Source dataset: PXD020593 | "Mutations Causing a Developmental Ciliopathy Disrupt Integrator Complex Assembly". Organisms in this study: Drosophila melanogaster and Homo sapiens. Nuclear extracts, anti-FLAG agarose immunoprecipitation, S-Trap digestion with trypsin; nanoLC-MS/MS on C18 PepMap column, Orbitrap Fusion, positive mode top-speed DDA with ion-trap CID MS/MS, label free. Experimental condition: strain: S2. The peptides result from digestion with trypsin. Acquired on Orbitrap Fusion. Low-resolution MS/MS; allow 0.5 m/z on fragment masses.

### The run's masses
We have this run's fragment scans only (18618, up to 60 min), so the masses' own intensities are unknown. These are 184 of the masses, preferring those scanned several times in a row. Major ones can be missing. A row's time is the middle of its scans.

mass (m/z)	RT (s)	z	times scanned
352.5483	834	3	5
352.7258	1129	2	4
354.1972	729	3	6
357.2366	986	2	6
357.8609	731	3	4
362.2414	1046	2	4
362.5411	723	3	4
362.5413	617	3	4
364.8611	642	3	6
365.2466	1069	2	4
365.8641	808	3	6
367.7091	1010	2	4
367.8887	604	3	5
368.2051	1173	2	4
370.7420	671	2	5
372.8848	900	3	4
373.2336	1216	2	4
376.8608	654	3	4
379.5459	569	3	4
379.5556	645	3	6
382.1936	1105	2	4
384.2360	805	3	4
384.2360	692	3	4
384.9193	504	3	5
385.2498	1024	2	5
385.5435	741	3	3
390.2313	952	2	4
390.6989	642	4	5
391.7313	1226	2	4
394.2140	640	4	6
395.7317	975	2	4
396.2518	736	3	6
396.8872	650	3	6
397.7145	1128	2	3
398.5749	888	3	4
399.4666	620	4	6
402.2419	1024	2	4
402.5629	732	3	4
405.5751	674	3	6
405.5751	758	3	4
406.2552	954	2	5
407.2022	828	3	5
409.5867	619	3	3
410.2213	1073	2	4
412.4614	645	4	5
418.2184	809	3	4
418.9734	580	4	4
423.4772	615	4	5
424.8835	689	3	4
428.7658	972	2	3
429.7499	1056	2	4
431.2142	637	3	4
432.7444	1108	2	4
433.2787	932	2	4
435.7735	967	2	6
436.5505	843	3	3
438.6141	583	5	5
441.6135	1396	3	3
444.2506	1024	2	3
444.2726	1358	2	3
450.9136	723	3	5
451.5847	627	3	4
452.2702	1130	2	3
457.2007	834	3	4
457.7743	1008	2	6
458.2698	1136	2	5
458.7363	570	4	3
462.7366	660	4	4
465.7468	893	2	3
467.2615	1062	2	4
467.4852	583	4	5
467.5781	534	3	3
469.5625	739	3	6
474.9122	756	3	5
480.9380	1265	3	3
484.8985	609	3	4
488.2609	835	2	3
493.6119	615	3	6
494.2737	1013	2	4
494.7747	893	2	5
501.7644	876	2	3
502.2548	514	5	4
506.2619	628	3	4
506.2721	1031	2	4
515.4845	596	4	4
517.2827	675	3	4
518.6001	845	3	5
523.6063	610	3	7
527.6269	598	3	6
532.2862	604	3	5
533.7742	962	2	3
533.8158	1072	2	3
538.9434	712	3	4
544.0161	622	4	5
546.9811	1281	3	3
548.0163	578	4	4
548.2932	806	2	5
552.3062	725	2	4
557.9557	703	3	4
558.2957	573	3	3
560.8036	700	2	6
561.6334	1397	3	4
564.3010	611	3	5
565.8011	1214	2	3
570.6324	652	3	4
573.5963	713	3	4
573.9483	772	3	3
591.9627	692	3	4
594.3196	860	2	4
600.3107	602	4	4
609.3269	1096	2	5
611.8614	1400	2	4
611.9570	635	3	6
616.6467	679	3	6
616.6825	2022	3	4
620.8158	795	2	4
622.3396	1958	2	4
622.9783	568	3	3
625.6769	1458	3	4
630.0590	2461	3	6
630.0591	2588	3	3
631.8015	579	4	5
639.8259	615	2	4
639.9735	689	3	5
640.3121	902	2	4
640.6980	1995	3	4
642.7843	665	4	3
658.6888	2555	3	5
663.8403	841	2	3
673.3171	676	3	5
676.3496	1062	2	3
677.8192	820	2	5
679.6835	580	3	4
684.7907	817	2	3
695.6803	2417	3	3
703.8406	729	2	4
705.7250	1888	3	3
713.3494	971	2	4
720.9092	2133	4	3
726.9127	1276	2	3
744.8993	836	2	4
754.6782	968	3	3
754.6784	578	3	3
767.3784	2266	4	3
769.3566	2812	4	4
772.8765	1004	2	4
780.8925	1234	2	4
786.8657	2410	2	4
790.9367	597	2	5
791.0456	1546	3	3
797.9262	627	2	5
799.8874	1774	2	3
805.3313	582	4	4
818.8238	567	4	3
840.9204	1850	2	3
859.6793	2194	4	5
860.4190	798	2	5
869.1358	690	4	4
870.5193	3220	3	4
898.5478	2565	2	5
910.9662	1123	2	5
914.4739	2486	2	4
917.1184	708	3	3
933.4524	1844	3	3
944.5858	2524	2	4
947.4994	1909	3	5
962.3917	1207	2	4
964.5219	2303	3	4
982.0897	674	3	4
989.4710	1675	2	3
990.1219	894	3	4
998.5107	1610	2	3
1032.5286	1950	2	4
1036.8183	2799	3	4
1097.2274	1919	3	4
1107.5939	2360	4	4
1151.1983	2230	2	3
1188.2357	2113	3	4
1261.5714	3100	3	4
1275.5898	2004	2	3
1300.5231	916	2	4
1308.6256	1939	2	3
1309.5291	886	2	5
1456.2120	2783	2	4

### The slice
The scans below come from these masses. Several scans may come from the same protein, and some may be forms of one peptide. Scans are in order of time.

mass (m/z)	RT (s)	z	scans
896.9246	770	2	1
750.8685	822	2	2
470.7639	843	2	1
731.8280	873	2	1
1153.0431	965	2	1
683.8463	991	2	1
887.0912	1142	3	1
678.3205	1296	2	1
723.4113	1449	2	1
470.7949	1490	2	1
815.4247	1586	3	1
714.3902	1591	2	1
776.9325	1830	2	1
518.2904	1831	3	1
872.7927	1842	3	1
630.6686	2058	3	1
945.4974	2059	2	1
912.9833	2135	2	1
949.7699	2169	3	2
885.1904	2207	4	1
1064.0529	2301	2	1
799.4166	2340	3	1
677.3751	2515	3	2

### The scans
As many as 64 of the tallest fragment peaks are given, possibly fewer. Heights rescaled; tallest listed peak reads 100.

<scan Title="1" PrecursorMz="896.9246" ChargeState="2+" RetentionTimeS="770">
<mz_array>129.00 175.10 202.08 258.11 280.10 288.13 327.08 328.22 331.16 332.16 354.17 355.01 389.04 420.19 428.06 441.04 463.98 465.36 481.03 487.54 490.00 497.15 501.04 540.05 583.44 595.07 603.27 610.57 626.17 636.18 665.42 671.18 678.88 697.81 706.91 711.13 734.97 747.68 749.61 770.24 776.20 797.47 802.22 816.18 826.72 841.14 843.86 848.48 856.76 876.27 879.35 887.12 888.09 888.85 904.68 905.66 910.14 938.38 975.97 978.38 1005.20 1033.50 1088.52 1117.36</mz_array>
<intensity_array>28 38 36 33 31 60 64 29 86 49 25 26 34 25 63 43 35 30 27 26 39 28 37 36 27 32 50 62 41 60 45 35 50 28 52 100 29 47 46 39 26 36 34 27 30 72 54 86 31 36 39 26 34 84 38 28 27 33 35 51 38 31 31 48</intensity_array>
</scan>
Sequence: LQGEDASNHAVMHDLR
Match confidence: firm
From: Nuclear nucleic acid-binding protein C1D (Rrp47, Q9VXL4)
Matched peaks: 175.10 (y1), 288.13 (y2), 428.06 (b4), 540.05 (y4), 671.18 (y5), 747.68 (y13(2+)), 770.24 (y6), 776.20 (y14(2+)), 888.09 (precursor-H2O(2+)), 978.38 (y8)

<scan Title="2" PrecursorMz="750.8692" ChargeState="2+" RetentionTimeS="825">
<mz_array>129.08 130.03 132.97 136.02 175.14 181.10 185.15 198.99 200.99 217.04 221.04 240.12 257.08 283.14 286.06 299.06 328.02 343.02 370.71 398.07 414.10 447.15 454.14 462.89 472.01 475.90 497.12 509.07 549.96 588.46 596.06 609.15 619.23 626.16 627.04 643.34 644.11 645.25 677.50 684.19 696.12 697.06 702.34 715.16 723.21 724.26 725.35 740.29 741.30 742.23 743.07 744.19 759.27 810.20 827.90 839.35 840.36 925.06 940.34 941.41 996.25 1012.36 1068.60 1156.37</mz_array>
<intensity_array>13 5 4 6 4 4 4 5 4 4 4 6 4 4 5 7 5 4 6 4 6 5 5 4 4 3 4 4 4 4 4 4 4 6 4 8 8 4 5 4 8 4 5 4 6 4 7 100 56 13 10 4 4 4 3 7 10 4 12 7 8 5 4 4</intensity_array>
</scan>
Sequence: ESESGATVPPVSNAR
Match confidence: firm
From: UV excision repair protein RAD23 (Rad23, Q9XZE0)
Matched peaks: 175.14 (y1), 198.99 (b2-H2O), 217.04 (b2), 328.02 (b3-H2O), 343.02 (y3-NH3), 447.15 (y4), 472.01 (b5-H2O), 626.16 (y6-NH3), 643.34 (y6), 644.11 (b7-H2O), 645.25 (b7-H2O M+1), 723.21 (y7-NH3), 740.29 (y7), 741.30 (y7 M+1), 839.35 (y8), 840.36 (b9-H2O), 940.34 (y9), 941.41 (y9 M+1), 1068.60 (y11)

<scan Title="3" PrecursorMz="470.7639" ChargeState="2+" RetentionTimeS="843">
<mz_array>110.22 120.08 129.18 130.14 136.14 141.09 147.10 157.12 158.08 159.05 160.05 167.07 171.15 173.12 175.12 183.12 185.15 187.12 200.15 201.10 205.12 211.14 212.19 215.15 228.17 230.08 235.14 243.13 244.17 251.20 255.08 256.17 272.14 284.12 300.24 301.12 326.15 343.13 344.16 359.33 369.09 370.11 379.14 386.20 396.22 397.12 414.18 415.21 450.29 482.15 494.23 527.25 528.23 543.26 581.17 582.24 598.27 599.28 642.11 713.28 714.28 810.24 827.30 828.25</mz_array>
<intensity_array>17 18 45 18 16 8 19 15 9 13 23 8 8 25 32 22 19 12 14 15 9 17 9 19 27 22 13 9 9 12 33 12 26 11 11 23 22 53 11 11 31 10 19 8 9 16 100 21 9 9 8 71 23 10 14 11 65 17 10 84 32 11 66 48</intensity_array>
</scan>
Sequence: INDALAAPR
Match confidence: firm
From: Nuclear nucleic acid-binding protein C1D (Rrp47, Q9VXL4)
Matched peaks: 175.12 (y1), 200.15 (a2), 211.14 (b2-NH3), 228.17 (b2), 272.14 (y2), 326.15 (y3-NH3 or b3-NH3), 343.13 (y3 or b3), 396.22 (b4-H2O or y4-H2O), 397.12 (b4-NH3 or y4-NH3), 414.18 (y4 or b4), 527.25 (y5), 528.23 (y5 M+1), 598.27 (y6 or b6), 713.28 (y7), 714.28 (y7 M+1), 827.30 (y8)

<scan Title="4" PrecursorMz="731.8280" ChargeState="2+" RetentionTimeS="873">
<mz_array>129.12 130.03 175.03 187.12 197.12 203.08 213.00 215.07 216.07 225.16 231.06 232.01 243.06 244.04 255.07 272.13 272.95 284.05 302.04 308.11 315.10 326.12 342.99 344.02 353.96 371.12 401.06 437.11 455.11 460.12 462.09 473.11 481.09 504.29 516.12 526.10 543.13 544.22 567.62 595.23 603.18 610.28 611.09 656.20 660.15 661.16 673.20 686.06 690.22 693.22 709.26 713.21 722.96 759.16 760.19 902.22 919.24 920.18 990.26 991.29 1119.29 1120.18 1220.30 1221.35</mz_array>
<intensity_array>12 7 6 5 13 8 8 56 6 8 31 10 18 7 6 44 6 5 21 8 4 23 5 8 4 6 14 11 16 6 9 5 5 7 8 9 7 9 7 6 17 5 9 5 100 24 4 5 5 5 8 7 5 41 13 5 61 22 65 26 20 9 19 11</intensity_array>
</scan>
Sequence: EITEAC[Carbamidomethyl]VGSDEPR
Match confidence: firm
From: Transcription initiation factor TFIID subunit 6 (Taf6, P49847)
Matched peaks: 175.03 (y1), 215.07 (a2), 225.16 (b2-H2O), 243.06 (b2), 255.07 (y2-NH3), 272.13 (y2), 326.12 (b3-H2O), 344.02 (b3), 401.06 (y3), 455.11 (b4-H2O), 460.12 (y8(2+)), 473.11 (b4), 516.12 (y4), 526.10 (b5-H2O), 544.22 (b5), 603.18 (y5), 611.09 (y11(2+)), 660.15 (y6), 661.16 (y6 M+1), 686.06 (b6-H2O), 759.16 (y7), 760.19 (y7 M+1), 902.22 (y8-NH3), 919.24 (y8), 920.18 (y8 M+1), 990.26 (y9), 991.29 (y9 M+1), 1119.29 (y10), 1120.18 (y10 M+1), 1220.30 (y11), 1221.35 (y11 M+1)

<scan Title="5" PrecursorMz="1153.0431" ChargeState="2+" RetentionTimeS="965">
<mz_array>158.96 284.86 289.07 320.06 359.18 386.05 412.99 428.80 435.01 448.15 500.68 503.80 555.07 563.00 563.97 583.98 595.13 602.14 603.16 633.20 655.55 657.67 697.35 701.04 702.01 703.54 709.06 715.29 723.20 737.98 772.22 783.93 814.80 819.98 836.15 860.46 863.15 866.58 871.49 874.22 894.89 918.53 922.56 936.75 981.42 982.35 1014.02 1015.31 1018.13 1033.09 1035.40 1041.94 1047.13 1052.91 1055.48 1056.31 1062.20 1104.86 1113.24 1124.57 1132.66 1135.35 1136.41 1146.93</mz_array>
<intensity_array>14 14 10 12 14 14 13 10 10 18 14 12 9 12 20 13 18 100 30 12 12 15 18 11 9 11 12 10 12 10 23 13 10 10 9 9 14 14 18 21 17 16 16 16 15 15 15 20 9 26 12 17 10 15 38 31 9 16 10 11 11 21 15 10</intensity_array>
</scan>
Sequence: NSAASSPASSSSSEPVSAVPTAADK
Match confidence: good
From: LD13895p (velo, Q9VRY4)
Matched peaks: 386.05 (y4-H2O), 412.99 (b5-H2O), 602.14 (y6), 603.16 (y6 M+1), 723.20 (y15(2+)), 772.22 (y8), 981.42 (y21(2+)), 1055.48 (y11), 1056.31 (y11 M+1)

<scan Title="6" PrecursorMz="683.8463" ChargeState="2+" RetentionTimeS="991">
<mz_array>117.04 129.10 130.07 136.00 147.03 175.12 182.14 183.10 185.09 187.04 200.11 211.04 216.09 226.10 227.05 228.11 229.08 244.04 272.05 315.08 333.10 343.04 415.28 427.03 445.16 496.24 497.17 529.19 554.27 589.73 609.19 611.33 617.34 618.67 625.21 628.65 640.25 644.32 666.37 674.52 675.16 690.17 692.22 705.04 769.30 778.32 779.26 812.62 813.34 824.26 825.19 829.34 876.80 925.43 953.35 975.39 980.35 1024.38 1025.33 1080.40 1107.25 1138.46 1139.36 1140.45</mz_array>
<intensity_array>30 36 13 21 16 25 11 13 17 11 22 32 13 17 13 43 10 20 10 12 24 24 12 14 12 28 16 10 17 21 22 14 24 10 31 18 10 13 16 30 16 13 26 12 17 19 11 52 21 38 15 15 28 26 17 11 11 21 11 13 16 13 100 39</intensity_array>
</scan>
Sequence: VQDAESQLYSVK
Match confidence: firm
From: DNA polymerase delta subunit 3 (PolD3, Q9Y118)
Matched peaks: 129.10 (y1-H2O), 136.00 (Imm-Y), 147.03 (y1), 200.11 (a2), 211.04 (b2-NH3), 228.11 (b2), 315.08 (a3 or y3-H2O), 333.10 (y3), 343.04 (b3), 496.24 (y4), 609.19 (y5), 625.21 (y11-H2O(2+)), 824.26 (y7), 825.19 (y7 M+1), 953.35 (y8), 1024.38 (y9), 1025.33 (y9 M+1), 1139.36 (y10), 1140.45 (y10 M+1)

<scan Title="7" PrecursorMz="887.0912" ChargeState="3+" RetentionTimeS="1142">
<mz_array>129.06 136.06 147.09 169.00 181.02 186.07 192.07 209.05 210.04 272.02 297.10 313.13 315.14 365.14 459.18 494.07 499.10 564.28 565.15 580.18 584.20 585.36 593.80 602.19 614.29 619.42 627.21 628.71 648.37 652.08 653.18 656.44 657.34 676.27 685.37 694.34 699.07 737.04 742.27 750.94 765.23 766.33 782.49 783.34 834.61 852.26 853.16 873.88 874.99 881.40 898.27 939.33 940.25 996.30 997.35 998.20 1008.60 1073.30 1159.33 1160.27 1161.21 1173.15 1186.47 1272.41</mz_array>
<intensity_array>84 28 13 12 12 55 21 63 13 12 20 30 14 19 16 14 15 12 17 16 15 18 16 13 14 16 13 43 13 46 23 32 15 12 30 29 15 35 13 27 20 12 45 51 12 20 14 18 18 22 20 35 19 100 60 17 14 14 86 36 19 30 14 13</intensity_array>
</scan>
Sequence: [Acetyl]-SGKPSKPSSPSSSMLYGSSISAESMK
Match confidence: firm
From: Transcription initiation factor TFIID subunit 6 (Taf6, P49847)
Matched peaks: 136.06 (Imm-Y), 147.09 (y1), 169.00 (b2-H2O), 297.10 (b3-H2O), 315.14 (b3), 365.14 (y3), 494.07 (y4), 499.10 (b5), 565.15 (y5), 580.18 (y11(2+)), 585.36 (b12(2+)), 627.21 (b6), 628.71 (b13(2+)), 652.08 (y6), 653.18 (y6 M+1), 685.37 (b14-H2O(2+)), 694.34 (b14(2+)), 699.07 (b21(3+)), 750.94 (b15(2+)), 765.23 (y7), 766.33 (y7 M+1), 782.49 (y23(3+)), 852.26 (y8), 853.16 (y8 M+1), 881.40 (y17(2+)), 898.27 (b9), 939.33 (y9), 940.25 (y9 M+1), 996.30 (y10), 997.35 (y10 M+1), 1159.33 (y11), 1160.27 (y11 M+1), 1173.15 (y23(2+)), 1272.41 (y12)

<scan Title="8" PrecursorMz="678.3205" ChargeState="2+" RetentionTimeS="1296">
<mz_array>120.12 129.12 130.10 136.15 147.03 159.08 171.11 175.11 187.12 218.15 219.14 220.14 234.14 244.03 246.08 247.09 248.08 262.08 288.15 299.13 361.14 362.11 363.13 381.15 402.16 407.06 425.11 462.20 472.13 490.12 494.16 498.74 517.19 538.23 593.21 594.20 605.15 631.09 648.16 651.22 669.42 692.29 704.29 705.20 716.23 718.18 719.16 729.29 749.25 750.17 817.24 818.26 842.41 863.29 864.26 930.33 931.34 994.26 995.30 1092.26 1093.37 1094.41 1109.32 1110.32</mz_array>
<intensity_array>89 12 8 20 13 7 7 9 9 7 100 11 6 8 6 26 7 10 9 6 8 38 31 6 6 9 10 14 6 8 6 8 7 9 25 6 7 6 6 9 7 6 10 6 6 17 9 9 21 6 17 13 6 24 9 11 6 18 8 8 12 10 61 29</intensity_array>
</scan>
Sequence: FVDMNGVMVSEK
Match confidence: firm
From: Nuclear nucleic acid-binding protein C1D (Rrp47, Q9VXL4)
Matched peaks: 129.12 (y1-H2O), 147.03 (y1), 219.14 (a2), 247.09 (b2), 362.11 (b3), 363.13 (y3), 462.20 (y4), 593.21 (y5), 594.20 (y5 M+1), 669.42 (precursor-H2O(2+)), 692.29 (y6), 749.25 (y7), 750.17 (y7 M+1), 863.29 (y8), 864.26 (y8 M+1), 994.26 (y9), 995.30 (y9 M+1), 1109.32 (y10), 1110.32 (y10 M+1)

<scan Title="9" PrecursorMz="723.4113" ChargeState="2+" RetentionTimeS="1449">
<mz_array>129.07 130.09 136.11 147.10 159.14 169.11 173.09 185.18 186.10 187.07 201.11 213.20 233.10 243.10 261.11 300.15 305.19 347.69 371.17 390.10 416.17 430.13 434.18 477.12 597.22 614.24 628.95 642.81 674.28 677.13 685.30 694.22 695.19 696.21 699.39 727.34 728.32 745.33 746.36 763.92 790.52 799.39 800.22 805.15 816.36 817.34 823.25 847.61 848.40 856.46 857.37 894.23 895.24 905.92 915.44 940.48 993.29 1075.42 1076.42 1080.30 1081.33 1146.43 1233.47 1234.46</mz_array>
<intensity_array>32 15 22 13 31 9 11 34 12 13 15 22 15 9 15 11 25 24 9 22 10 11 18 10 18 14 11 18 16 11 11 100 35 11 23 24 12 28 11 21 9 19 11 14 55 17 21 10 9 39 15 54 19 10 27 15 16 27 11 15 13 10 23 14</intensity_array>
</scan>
Sequence: IVSAC[Carbamidomethyl]VAATTLALR
Match confidence: firm
From: Protein mini spindles (msps, Q9VEZ3)
Matched peaks: 185.18 (a2), 213.20 (b2), 300.15 (b3), 371.17 (b4), 674.28 (y6), 727.34 (y7-H2O), 745.33 (y7), 746.36 (y7 M+1), 799.39 (y8-NH3), 800.22 (y8-NH3 M+1), 816.36 (y8), 817.34 (y8 M+1), 915.44 (y9), 1075.42 (y10), 1076.42 (y10 M+1), 1146.43 (y11), 1233.47 (y12), 1234.46 (y12 M+1)

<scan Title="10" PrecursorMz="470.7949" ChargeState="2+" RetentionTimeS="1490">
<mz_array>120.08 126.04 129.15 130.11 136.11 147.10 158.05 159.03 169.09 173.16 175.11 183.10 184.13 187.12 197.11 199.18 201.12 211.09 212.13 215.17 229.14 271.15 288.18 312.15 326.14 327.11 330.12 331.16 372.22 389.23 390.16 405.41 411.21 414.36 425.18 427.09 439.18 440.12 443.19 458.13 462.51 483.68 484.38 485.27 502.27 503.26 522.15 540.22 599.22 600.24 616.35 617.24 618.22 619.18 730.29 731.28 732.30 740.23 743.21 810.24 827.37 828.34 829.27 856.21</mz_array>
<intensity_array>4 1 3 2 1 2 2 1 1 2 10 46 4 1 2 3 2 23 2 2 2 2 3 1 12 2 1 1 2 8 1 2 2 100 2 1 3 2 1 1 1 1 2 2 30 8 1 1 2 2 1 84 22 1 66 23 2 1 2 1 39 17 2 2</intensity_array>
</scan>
Sequence: IPLDLTLR
Match confidence: firm
From: Transcription initiation factor TFIID subunit 6 (Taf6, P49847)
Matched peaks: 175.11 (y1), 183.10 (a2), 211.09 (b2), 271.15 (y2-NH3), 288.18 (y2), 372.22 (y3-NH3), 389.23 (y3), 390.16 (y3 M+1), 414.36 (y7(2+)), 439.18 (b4), 502.27 (y4), 503.26 (y4 M+1), 600.24 (y5-NH3), 617.24 (y5), 618.22 (y5 M+1), 730.29 (y6), 731.28 (y6 M+1), 827.37 (y7), 828.34 (y7 M+1)

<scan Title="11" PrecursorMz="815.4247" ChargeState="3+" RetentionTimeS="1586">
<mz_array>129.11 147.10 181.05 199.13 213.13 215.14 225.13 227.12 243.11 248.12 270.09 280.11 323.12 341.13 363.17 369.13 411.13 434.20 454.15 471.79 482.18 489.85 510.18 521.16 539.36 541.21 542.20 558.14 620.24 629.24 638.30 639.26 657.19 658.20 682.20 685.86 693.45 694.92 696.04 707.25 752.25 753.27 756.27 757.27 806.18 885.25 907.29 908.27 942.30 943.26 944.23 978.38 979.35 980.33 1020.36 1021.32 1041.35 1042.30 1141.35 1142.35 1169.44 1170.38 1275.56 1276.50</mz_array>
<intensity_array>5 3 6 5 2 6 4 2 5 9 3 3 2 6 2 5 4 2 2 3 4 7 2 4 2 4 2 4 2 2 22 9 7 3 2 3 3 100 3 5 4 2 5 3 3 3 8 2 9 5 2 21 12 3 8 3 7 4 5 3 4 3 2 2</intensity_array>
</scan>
Sequence: SHWFVVEGVQPTVPENPPPLSK
Match confidence: firm
From: Transcription initiation factor TFIID subunit 6 (Taf6, P49847)
Matched peaks: 147.10 (y1), 225.13 (b2), 411.13 (b3), 471.79 (b8(2+)), 521.16 (b9(2+)), 541.21 (y5), 542.20 (y5 M+1), 558.14 (b4), 638.30 (y6), 639.26 (y6 M+1), 657.19 (b5), 658.20 (b5 M+1), 752.25 (y7), 753.27 (y7 M+1), 756.27 (b6), 757.27 (b6 M+1), 885.25 (b7), 942.30 (b8), 943.26 (b8 M+1), 978.38 (y9), 979.35 (y9 M+1), 1041.35 (b9), 1042.30 (b9 M+1), 1169.44 (b10), 1170.38 (b10 M+1), 1275.56 (y12), 1276.50 (y12 M+1)

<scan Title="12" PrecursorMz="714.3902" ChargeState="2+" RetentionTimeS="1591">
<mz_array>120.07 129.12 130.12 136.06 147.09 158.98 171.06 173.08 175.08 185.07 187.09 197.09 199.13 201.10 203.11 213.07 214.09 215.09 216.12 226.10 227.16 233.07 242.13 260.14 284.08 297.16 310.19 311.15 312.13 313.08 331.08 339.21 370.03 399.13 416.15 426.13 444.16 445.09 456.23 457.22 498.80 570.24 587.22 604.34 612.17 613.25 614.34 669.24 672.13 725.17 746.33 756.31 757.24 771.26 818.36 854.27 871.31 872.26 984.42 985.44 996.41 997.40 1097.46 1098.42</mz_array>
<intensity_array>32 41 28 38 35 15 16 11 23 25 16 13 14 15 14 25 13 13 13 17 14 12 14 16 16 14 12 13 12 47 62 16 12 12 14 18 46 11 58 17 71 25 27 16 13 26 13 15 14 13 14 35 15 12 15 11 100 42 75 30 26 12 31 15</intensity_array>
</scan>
Sequence: DSQLLDSVNPVIK
Match confidence: firm
From: Transcription initiation factor TFIID subunit 6 (Taf6, P49847)
Matched peaks: 129.12 (y1-H2O), 147.09 (y1), 175.08 (a2), 185.07 (b2-H2O), 203.11 (b2), 242.13 (y2-H2O), 260.14 (y2), 313.08 (b3-H2O), 331.08 (b3), 416.15 (a4), 426.13 (b4-H2O), 444.16 (b4), 445.09 (b4 M+1), 456.23 (y4), 457.22 (y4 M+1), 570.24 (y5), 613.25 (y11(2+)), 669.24 (y6), 672.13 (b6), 756.31 (y7), 757.24 (y7 M+1), 871.31 (y8), 872.26 (y8 M+1), 984.42 (y9), 985.44 (y9 M+1), 1097.46 (y10), 1098.42 (y10 M+1)

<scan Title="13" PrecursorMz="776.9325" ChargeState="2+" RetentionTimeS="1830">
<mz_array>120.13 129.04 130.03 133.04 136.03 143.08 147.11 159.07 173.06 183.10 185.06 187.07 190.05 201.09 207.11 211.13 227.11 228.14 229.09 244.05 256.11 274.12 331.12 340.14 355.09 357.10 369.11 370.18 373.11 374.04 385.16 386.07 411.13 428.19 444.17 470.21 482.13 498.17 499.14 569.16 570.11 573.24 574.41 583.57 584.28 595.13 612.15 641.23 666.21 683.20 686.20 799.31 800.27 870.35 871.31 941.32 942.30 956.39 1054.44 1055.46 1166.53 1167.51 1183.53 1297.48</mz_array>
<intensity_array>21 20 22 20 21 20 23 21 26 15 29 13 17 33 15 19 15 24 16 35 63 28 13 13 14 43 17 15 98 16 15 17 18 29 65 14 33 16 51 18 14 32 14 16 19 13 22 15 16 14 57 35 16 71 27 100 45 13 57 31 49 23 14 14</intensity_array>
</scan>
Sequence: AAINELAAIIEAPEK
Match confidence: firm
From: Protein mini spindles (msps, Q9VEZ3)
Matched peaks: 129.04 (y1-H2O), 130.03 (y1-NH3), 143.08 (b2), 147.11 (y1), 228.14 (a3), 256.11 (b3), 355.09 (y3-H2O), 373.11 (y3), 374.04 (y3 M+1), 444.17 (y4), 482.13 (b5-NH3), 499.14 (b5), 573.24 (y5), 574.41 (y5 M+1), 584.28 (a6), 595.13 (b6-NH3), 612.15 (b6), 666.21 (b7-NH3), 683.20 (b7), 686.20 (y6), 799.31 (y7), 800.27 (y7 M+1), 870.35 (y8), 871.31 (y8 M+1), 941.32 (y9), 942.30 (y9 M+1), 1054.44 (y10), 1055.46 (y10 M+1), 1183.53 (y11), 1297.48 (y12)

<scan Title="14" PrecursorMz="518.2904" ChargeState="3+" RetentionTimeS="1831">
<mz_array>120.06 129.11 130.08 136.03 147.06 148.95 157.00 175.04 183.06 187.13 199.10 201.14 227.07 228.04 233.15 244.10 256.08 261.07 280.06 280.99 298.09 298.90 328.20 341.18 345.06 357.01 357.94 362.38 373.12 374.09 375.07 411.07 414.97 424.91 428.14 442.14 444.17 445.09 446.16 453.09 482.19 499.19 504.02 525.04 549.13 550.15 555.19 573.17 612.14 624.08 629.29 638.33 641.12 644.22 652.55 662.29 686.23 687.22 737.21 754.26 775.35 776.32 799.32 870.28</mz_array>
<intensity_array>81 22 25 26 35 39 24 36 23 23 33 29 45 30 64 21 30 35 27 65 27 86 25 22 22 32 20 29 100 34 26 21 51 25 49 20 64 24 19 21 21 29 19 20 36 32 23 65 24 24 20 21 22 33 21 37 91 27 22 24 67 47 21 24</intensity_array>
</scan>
The same neutral mass as scan 13, in a different charge state and at about the same time. Recurring here: that scan's b6, y1, y3, y4, y5, y6, y7 and y8.
Sequence: AAINELAAIIEAPEK
Match confidence: firm
From: Protein mini spindles (msps, Q9VEZ3)
Matched peaks: 147.06 (y1), 187.13 (y3(2+)), 256.08 (b3), 373.12 (y3), 374.09 (y3 M+1), 444.17 (y4), 445.09 (y4 M+1), 499.19 (b5), 555.19 (y5-H2O or b11(2+)), 573.17 (y5), 612.14 (b6), 686.23 (y6), 687.22 (y6 M+1), 754.26 (b8), 799.32 (y7), 870.28 (y8)

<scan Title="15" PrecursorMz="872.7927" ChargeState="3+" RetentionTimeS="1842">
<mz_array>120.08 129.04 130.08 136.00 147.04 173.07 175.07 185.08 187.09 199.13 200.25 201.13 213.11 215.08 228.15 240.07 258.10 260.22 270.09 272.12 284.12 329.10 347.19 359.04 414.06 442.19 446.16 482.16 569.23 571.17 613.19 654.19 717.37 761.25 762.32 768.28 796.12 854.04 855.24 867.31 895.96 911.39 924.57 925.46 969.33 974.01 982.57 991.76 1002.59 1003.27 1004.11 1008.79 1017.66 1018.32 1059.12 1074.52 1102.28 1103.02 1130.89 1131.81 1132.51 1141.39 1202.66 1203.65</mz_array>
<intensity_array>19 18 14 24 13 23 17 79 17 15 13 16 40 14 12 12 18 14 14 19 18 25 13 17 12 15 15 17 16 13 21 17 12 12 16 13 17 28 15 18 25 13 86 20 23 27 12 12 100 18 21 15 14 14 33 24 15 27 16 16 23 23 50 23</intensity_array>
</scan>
Sequence: VIAESIGVGSLSDDAAKELAEDVSIK
Match confidence: firm
From: Transcription initiation factor TFIID subunit 6 (Taf6, P49847)
Matched peaks: 129.04 (y1-H2O), 147.04 (y1), 185.08 (a2), 213.11 (b2), 260.22 (y2), 284.12 (b3), 329.10 (y3-H2O), 347.19 (y3), 446.16 (y4), 482.16 (b5-H2O), 613.19 (b6), 761.25 (y7), 796.12 (y15(2+)), 895.96 (y17(2+)), 924.57 (y18(2+)), 974.01 (y19(2+)), 1002.59 (y20(2+)), 1003.27 (y9), 1059.12 (y21(2+)), 1103.02 (y22(2+)), 1202.66 (y11 or y24(2+))

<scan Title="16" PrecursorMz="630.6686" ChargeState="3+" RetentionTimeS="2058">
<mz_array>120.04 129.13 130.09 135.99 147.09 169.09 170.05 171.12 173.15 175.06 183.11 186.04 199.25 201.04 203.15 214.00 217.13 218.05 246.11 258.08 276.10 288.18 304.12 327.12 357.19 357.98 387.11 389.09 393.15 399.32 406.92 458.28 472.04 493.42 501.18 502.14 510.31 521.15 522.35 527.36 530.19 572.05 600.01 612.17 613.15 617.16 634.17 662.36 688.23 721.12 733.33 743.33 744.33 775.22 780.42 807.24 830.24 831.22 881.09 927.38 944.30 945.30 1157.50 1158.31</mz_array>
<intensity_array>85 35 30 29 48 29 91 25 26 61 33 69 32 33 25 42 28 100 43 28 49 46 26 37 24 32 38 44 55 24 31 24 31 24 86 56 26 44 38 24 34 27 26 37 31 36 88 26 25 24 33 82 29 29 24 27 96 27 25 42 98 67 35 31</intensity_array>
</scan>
Sequence: NMFQLVNVNSLENVIR
Match confidence: firm
From: Eukaryotic translation initiation factor 3 subunit A (eIF3a, Q9VN25)
Matched peaks: 120.04 (Imm-F), 175.06 (y1), 218.05 (a2), 246.11 (b2), 288.18 (y2), 387.11 (y3), 393.15 (b3), 501.18 (y4), 521.15 (b4), 634.17 (b5), 733.33 (b6), 743.33 (y6), 744.33 (y6 M+1), 830.24 (y7), 831.22 (y7 M+1), 944.30 (y8), 945.30 (y8 M+1), 1157.50 (y10), 1158.31 (y10 M+1)

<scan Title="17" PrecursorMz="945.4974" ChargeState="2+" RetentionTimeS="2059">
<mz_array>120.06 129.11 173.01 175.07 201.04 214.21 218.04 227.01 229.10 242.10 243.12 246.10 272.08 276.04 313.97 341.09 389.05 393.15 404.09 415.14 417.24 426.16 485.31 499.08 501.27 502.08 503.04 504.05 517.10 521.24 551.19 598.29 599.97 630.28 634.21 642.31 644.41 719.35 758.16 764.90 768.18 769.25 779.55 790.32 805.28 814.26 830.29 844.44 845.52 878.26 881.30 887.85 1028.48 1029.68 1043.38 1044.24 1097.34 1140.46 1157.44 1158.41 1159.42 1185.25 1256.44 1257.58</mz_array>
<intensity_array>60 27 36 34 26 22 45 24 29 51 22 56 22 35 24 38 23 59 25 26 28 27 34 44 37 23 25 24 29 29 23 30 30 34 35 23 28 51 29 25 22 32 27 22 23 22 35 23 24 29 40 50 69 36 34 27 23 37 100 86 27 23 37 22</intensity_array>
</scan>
Same neutral mass as scan 16, at another charge and at about the same time. Shared peaks include scan 16's b2, b3, b4, b5, y1, y4, y7 and y10.
Sequence: NMFQLVNVNSLENVIR
Match confidence: firm
From: Eukaryotic translation initiation factor 3 subunit A (eIF3a, Q9VN25)
Matched peaks: 120.06 (Imm-F), 175.07 (y1), 218.04 (a2), 229.10 (b2-NH3), 246.10 (b2), 393.15 (b3), 501.27 (y4), 503.04 (b4-H2O), 521.24 (b4), 630.28 (y5), 634.21 (b5), 830.29 (y7), 1043.38 (y9), 1044.24 (y9 M+1), 1157.44 (y10), 1158.41 (y10 M+1), 1256.44 (y11), 1257.58 (y11 M+1)

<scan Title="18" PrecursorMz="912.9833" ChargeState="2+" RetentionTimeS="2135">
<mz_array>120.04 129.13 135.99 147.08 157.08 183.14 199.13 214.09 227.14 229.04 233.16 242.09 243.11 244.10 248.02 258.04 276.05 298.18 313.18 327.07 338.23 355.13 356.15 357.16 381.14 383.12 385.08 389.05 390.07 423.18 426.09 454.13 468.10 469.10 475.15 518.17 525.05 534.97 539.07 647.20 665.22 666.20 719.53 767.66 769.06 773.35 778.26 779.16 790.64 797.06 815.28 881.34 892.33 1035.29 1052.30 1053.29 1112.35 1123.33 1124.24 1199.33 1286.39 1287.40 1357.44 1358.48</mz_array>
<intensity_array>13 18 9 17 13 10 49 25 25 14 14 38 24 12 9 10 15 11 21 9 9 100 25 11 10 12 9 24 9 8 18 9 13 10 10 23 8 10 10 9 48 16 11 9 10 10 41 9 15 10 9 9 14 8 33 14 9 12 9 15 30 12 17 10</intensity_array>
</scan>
Sequence: LLQLASFC[Carbamidomethyl]NIFELEK
Match confidence: firm
From: Eukaryotic translation initiation factor 3 subunit A (eIF3a, Q9VN25)
Matched peaks: 120.04 (Imm-F), 147.08 (y1), 199.13 (a2), 227.14 (b2), 258.04 (y2-H2O), 276.05 (y2), 327.07 (a3), 338.23 (b3-NH3), 355.13 (b3), 356.15 (b3 M+1), 389.05 (y3), 390.07 (y3 M+1), 468.10 (b4), 518.17 (y4), 539.07 (b5), 647.20 (y5-H2O), 665.22 (y5), 666.20 (y5 M+1), 773.35 (b7), 778.26 (y6), 779.16 (y6 M+1), 892.33 (y7), 1035.29 (y8-NH3), 1052.30 (y8), 1053.29 (y8 M+1), 1199.33 (y9), 1286.39 (y10), 1287.40 (y10 M+1), 1357.44 (y11), 1358.48 (y11 M+1)

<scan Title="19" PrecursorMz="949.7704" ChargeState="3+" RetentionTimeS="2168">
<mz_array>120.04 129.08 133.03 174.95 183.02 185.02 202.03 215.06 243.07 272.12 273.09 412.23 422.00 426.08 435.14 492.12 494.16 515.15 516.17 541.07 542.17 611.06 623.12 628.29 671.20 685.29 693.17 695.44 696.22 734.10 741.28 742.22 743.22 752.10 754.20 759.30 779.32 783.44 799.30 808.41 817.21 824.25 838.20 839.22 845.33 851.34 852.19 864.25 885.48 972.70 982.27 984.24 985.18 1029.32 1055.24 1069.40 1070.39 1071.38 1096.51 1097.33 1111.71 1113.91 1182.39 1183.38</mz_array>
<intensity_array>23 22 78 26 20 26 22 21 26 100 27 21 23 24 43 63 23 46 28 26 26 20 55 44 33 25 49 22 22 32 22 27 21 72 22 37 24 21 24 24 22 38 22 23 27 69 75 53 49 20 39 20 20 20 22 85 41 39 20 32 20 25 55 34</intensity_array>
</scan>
Sequence: AESNLLMGDEYNQTVLSMVEMGYPR
Match confidence: firm
From: UV excision repair protein RAD23 (Rad23, Q9XZE0)
Matched peaks: 174.95 (y1), 183.02 (b2-H2O), 272.12 (y2), 426.08 (y7(2+)), 435.14 (y3), 492.12 (y4), 515.15 (b5), 623.12 (y5), 628.29 (b6), 741.28 (b7-H2O), 742.22 (b7-NH3), 752.10 (y6), 759.30 (b7), 799.30 (b8-NH3), 824.25 (b15-H2O(2+)), 851.34 (y7), 982.27 (y8), 1069.40 (y9), 1070.39 (y9 M+1), 1182.39 (y10), 1183.38 (y10 M+1)

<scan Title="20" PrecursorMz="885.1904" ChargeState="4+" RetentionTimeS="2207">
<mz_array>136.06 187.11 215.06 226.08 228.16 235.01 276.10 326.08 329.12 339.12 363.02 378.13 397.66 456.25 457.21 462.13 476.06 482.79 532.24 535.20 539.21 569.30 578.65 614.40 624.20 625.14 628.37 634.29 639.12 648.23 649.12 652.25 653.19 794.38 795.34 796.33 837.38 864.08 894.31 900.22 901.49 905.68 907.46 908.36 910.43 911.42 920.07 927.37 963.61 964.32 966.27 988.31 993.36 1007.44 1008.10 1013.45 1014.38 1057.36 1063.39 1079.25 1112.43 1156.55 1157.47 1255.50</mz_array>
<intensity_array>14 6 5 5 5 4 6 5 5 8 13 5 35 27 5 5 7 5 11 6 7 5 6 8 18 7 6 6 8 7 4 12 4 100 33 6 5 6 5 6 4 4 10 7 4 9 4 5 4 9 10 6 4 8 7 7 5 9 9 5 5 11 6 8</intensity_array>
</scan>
Sequence: MAHGELPLDVYAQVWQEC[Carbamidomethyl]LGQVLYLPSQHR
Match confidence: good
From: Cell division cycle 5, isoform A (Cdc5, Q9W0R0)
Matched peaks: 136.06 (Imm-Y), 482.79 (b9(2+)), 532.24 (b10(2+)), 624.20 (y5), 625.14 (y5 M+1), 639.12 (b6), 911.42 (b16-NH3(2+) or b16-H2O(2+)), 920.07 (b16(2+)), 964.32 (b9), 1007.44 (y16(2+)), 1013.45 (y8), 1014.38 (y8 M+1), 1057.36 (y17(2+)), 1063.39 (b10), 1156.55 (y19(2+))

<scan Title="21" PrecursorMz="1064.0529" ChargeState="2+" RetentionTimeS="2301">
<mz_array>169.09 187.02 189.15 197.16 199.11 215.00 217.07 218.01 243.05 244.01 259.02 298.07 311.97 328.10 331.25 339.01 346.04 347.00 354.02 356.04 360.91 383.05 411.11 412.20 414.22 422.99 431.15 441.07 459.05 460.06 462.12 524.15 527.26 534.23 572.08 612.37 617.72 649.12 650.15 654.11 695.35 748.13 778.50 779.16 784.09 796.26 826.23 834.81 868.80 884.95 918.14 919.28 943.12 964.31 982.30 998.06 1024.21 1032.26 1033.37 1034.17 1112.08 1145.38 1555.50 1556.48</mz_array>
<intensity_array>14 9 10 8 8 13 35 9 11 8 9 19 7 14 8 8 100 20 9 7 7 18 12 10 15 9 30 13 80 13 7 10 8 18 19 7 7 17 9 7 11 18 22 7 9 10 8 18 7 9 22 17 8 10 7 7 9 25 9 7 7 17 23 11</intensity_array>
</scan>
Sequence: SEEILPAEILNGLVDSNWK
Match confidence: firm
From: Protein mini spindles (msps, Q9VEZ3)
Matched peaks: 199.11 (b2-H2O), 217.07 (b2), 328.10 (b3-H2O), 346.04 (b3), 431.15 (a4), 441.07 (b4-H2O), 459.05 (b4), 460.06 (b4 M+1), 534.23 (y4), 572.08 (b5), 649.12 (y5), 650.15 (y5 M+1), 748.13 (y6), 778.50 (y14(2+)), 834.81 (y15(2+)), 918.14 (y8), 964.31 (b9-H2O), 982.30 (b9), 1032.26 (y9), 1033.37 (y9 M+1), 1145.38 (y10), 1555.50 (y14), 1556.48 (y14 M+1)

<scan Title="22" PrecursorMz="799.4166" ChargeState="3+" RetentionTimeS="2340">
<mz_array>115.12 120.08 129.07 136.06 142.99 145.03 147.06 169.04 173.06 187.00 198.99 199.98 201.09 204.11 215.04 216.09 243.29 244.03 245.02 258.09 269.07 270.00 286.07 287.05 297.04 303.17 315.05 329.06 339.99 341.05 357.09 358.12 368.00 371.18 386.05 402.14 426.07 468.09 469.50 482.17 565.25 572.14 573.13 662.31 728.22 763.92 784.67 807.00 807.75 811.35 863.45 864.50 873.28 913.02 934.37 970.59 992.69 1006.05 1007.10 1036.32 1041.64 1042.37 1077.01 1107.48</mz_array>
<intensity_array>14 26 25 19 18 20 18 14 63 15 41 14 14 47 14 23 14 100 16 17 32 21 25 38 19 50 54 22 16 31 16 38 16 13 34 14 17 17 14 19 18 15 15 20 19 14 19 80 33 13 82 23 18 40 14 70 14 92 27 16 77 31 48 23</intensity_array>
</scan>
Sequence: N[Deamidated]GAAAADVLSAFAEATKLEYVVGK
Match confidence: firm
From: Protein mini spindles (msps, Q9VEZ3)
Matched peaks: 120.08 (Imm-F), 129.07 (y1-H2O), 136.06 (Imm-Y), 145.03 (a2), 147.06 (y1), 173.06 (b2), 187.00 (y2-NH3), 204.11 (y2), 216.09 (a3), 244.03 (b3), 286.07 (y3-NH3), 297.04 (b4-H2O), 303.17 (y3), 315.05 (b4), 368.00 (b5-H2O), 386.05 (b5), 402.14 (y4), 565.25 (y5), 572.14 (b7), 728.22 (y13(2+)), 807.00 (y15(2+)), 863.45 (y16(2+)), 913.02 (y17(2+)), 970.59 (y18(2+)), 1006.05 (y19(2+)), 1036.32 (y9), 1041.64 (y20(2+)), 1077.01 (y21(2+)), 1107.48 (y10)

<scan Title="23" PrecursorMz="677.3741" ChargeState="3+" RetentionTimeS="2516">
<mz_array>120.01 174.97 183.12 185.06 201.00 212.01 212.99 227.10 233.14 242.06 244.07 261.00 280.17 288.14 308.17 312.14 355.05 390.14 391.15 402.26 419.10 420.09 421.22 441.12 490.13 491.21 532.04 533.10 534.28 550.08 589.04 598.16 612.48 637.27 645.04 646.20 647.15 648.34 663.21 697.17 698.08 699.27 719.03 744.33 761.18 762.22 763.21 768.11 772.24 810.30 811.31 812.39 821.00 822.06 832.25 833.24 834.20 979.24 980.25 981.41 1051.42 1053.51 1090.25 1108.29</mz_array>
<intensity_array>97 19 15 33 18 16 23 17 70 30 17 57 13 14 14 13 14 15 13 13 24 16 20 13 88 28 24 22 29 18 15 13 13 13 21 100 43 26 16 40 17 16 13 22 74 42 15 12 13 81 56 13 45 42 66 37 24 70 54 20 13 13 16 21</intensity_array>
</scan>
Sequence: FLEPPLILQFADGVAMLR
Match confidence: firm
From: Aspartate--tRNA ligase, cytoplasmic (AspRS, Q9XYM1)
Matched peaks: 120.01 (Imm-F), 174.97 (y1), 233.14 (a2), 261.00 (b2), 288.14 (y2), 390.14 (b3), 419.10 (y3), 490.13 (y4), 491.21 (y4 M+1), 646.20 (y6), 647.15 (y6 M+1), 697.17 (b6), 698.08 (b6 M+1), 761.18 (y7), 762.22 (y7 M+1), 772.24 (y14(2+)), 810.30 (b7), 821.00 (y15(2+)), 832.25 (y8), 833.24 (y8 M+1), 979.24 (y9), 980.25 (y9 M+1), 1051.42 (b9)

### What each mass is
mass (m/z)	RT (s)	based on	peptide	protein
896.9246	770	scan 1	LQGEDASNHAVMHDLR	Rrp47
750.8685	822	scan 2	ESESGATVPPVSNAR	Rad23
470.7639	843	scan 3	INDALAAPR	Rrp47
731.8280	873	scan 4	EITEAC[Carbamidomethyl]VGSDEPR	Taf6
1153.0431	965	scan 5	NSAASSPASSSSSEPVSAVPTAADK	velo
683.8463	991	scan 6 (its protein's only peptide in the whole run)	VQDAESQLYSVK	PolD3 (rests on one peptide)
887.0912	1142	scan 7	[Acetyl]-SGKPSKPSSPSSSMLYGSSISAESMK	Taf6
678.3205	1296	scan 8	FVDMNGVMVSEK	Rrp47
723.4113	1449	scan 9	IVSAC[Carbamidomethyl]VAATTLALR	msps
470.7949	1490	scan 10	IPLDLTLR	Taf6
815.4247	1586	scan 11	SHWFVVEGVQPTVPENPPPLSK	Taf6
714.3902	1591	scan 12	DSQLLDSVNPVIK	Taf6
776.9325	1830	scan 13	AAINELAAIIEAPEK	msps
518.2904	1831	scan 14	AAINELAAIIEAPEK	msps
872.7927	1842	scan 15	VIAESIGVGSLSDDAAKELAEDVSIK	Taf6
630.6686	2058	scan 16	NMFQLVNVNSLENVIR	eIF3a
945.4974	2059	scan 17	NMFQLVNVNSLENVIR	eIF3a
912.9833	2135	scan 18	LLQLASFC[Carbamidomethyl]NIFELEK	eIF3a
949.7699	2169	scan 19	AESNLLMGDEYNQTVLSMVEMGYPR	Rad23
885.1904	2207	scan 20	MAHGELPLDVYAQVWQEC[Carbamidomethyl]LGQVLYLPSQHR	Cdc5
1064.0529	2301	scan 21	SEEILPAEILNGLVDSNWK	msps
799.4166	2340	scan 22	N[Deamidated]GAAAADVLSAFAEATKLEYVVGK	msps
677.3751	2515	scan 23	FLEPPLILQFADGVAMLR	AspRS

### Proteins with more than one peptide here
- Scans 1, 3 and 8: 3 peptides of Nuclear nucleic acid-binding protein C1D (Rrp47, Q9VXL4). These scans cover residues 84-99, 111-119 and 137-148 of its 159 residues.
- Scans 2 and 19: 2 peptides of UV excision repair protein RAD23 (Rad23, Q9XZE0). These scans cover residues 149-173 and 300-314 of its 414 residues.
- Scans 4, 7, 10, 11, 12 and 15: 6 peptides of Transcription initiation factor TFIID subunit 6 (Taf6, P49847). These scans cover residues 2-53, 132-174 and 221-233 of its 606 residues.
- Scans 9, 13, 14, 21 and 22: 4 peptides of Protein mini spindles (msps, Q9VEZ3). These scans cover residues 140-153, 589-607, 690-713 and 1618-1632 of its 2042 residues.
- Scans 16, 17 and 18: 2 peptides of Eukaryotic translation initiation factor 3 subunit A (eIF3a, Q9VN25). These scans cover residues 78-93 and 458-472 of its 1140 residues.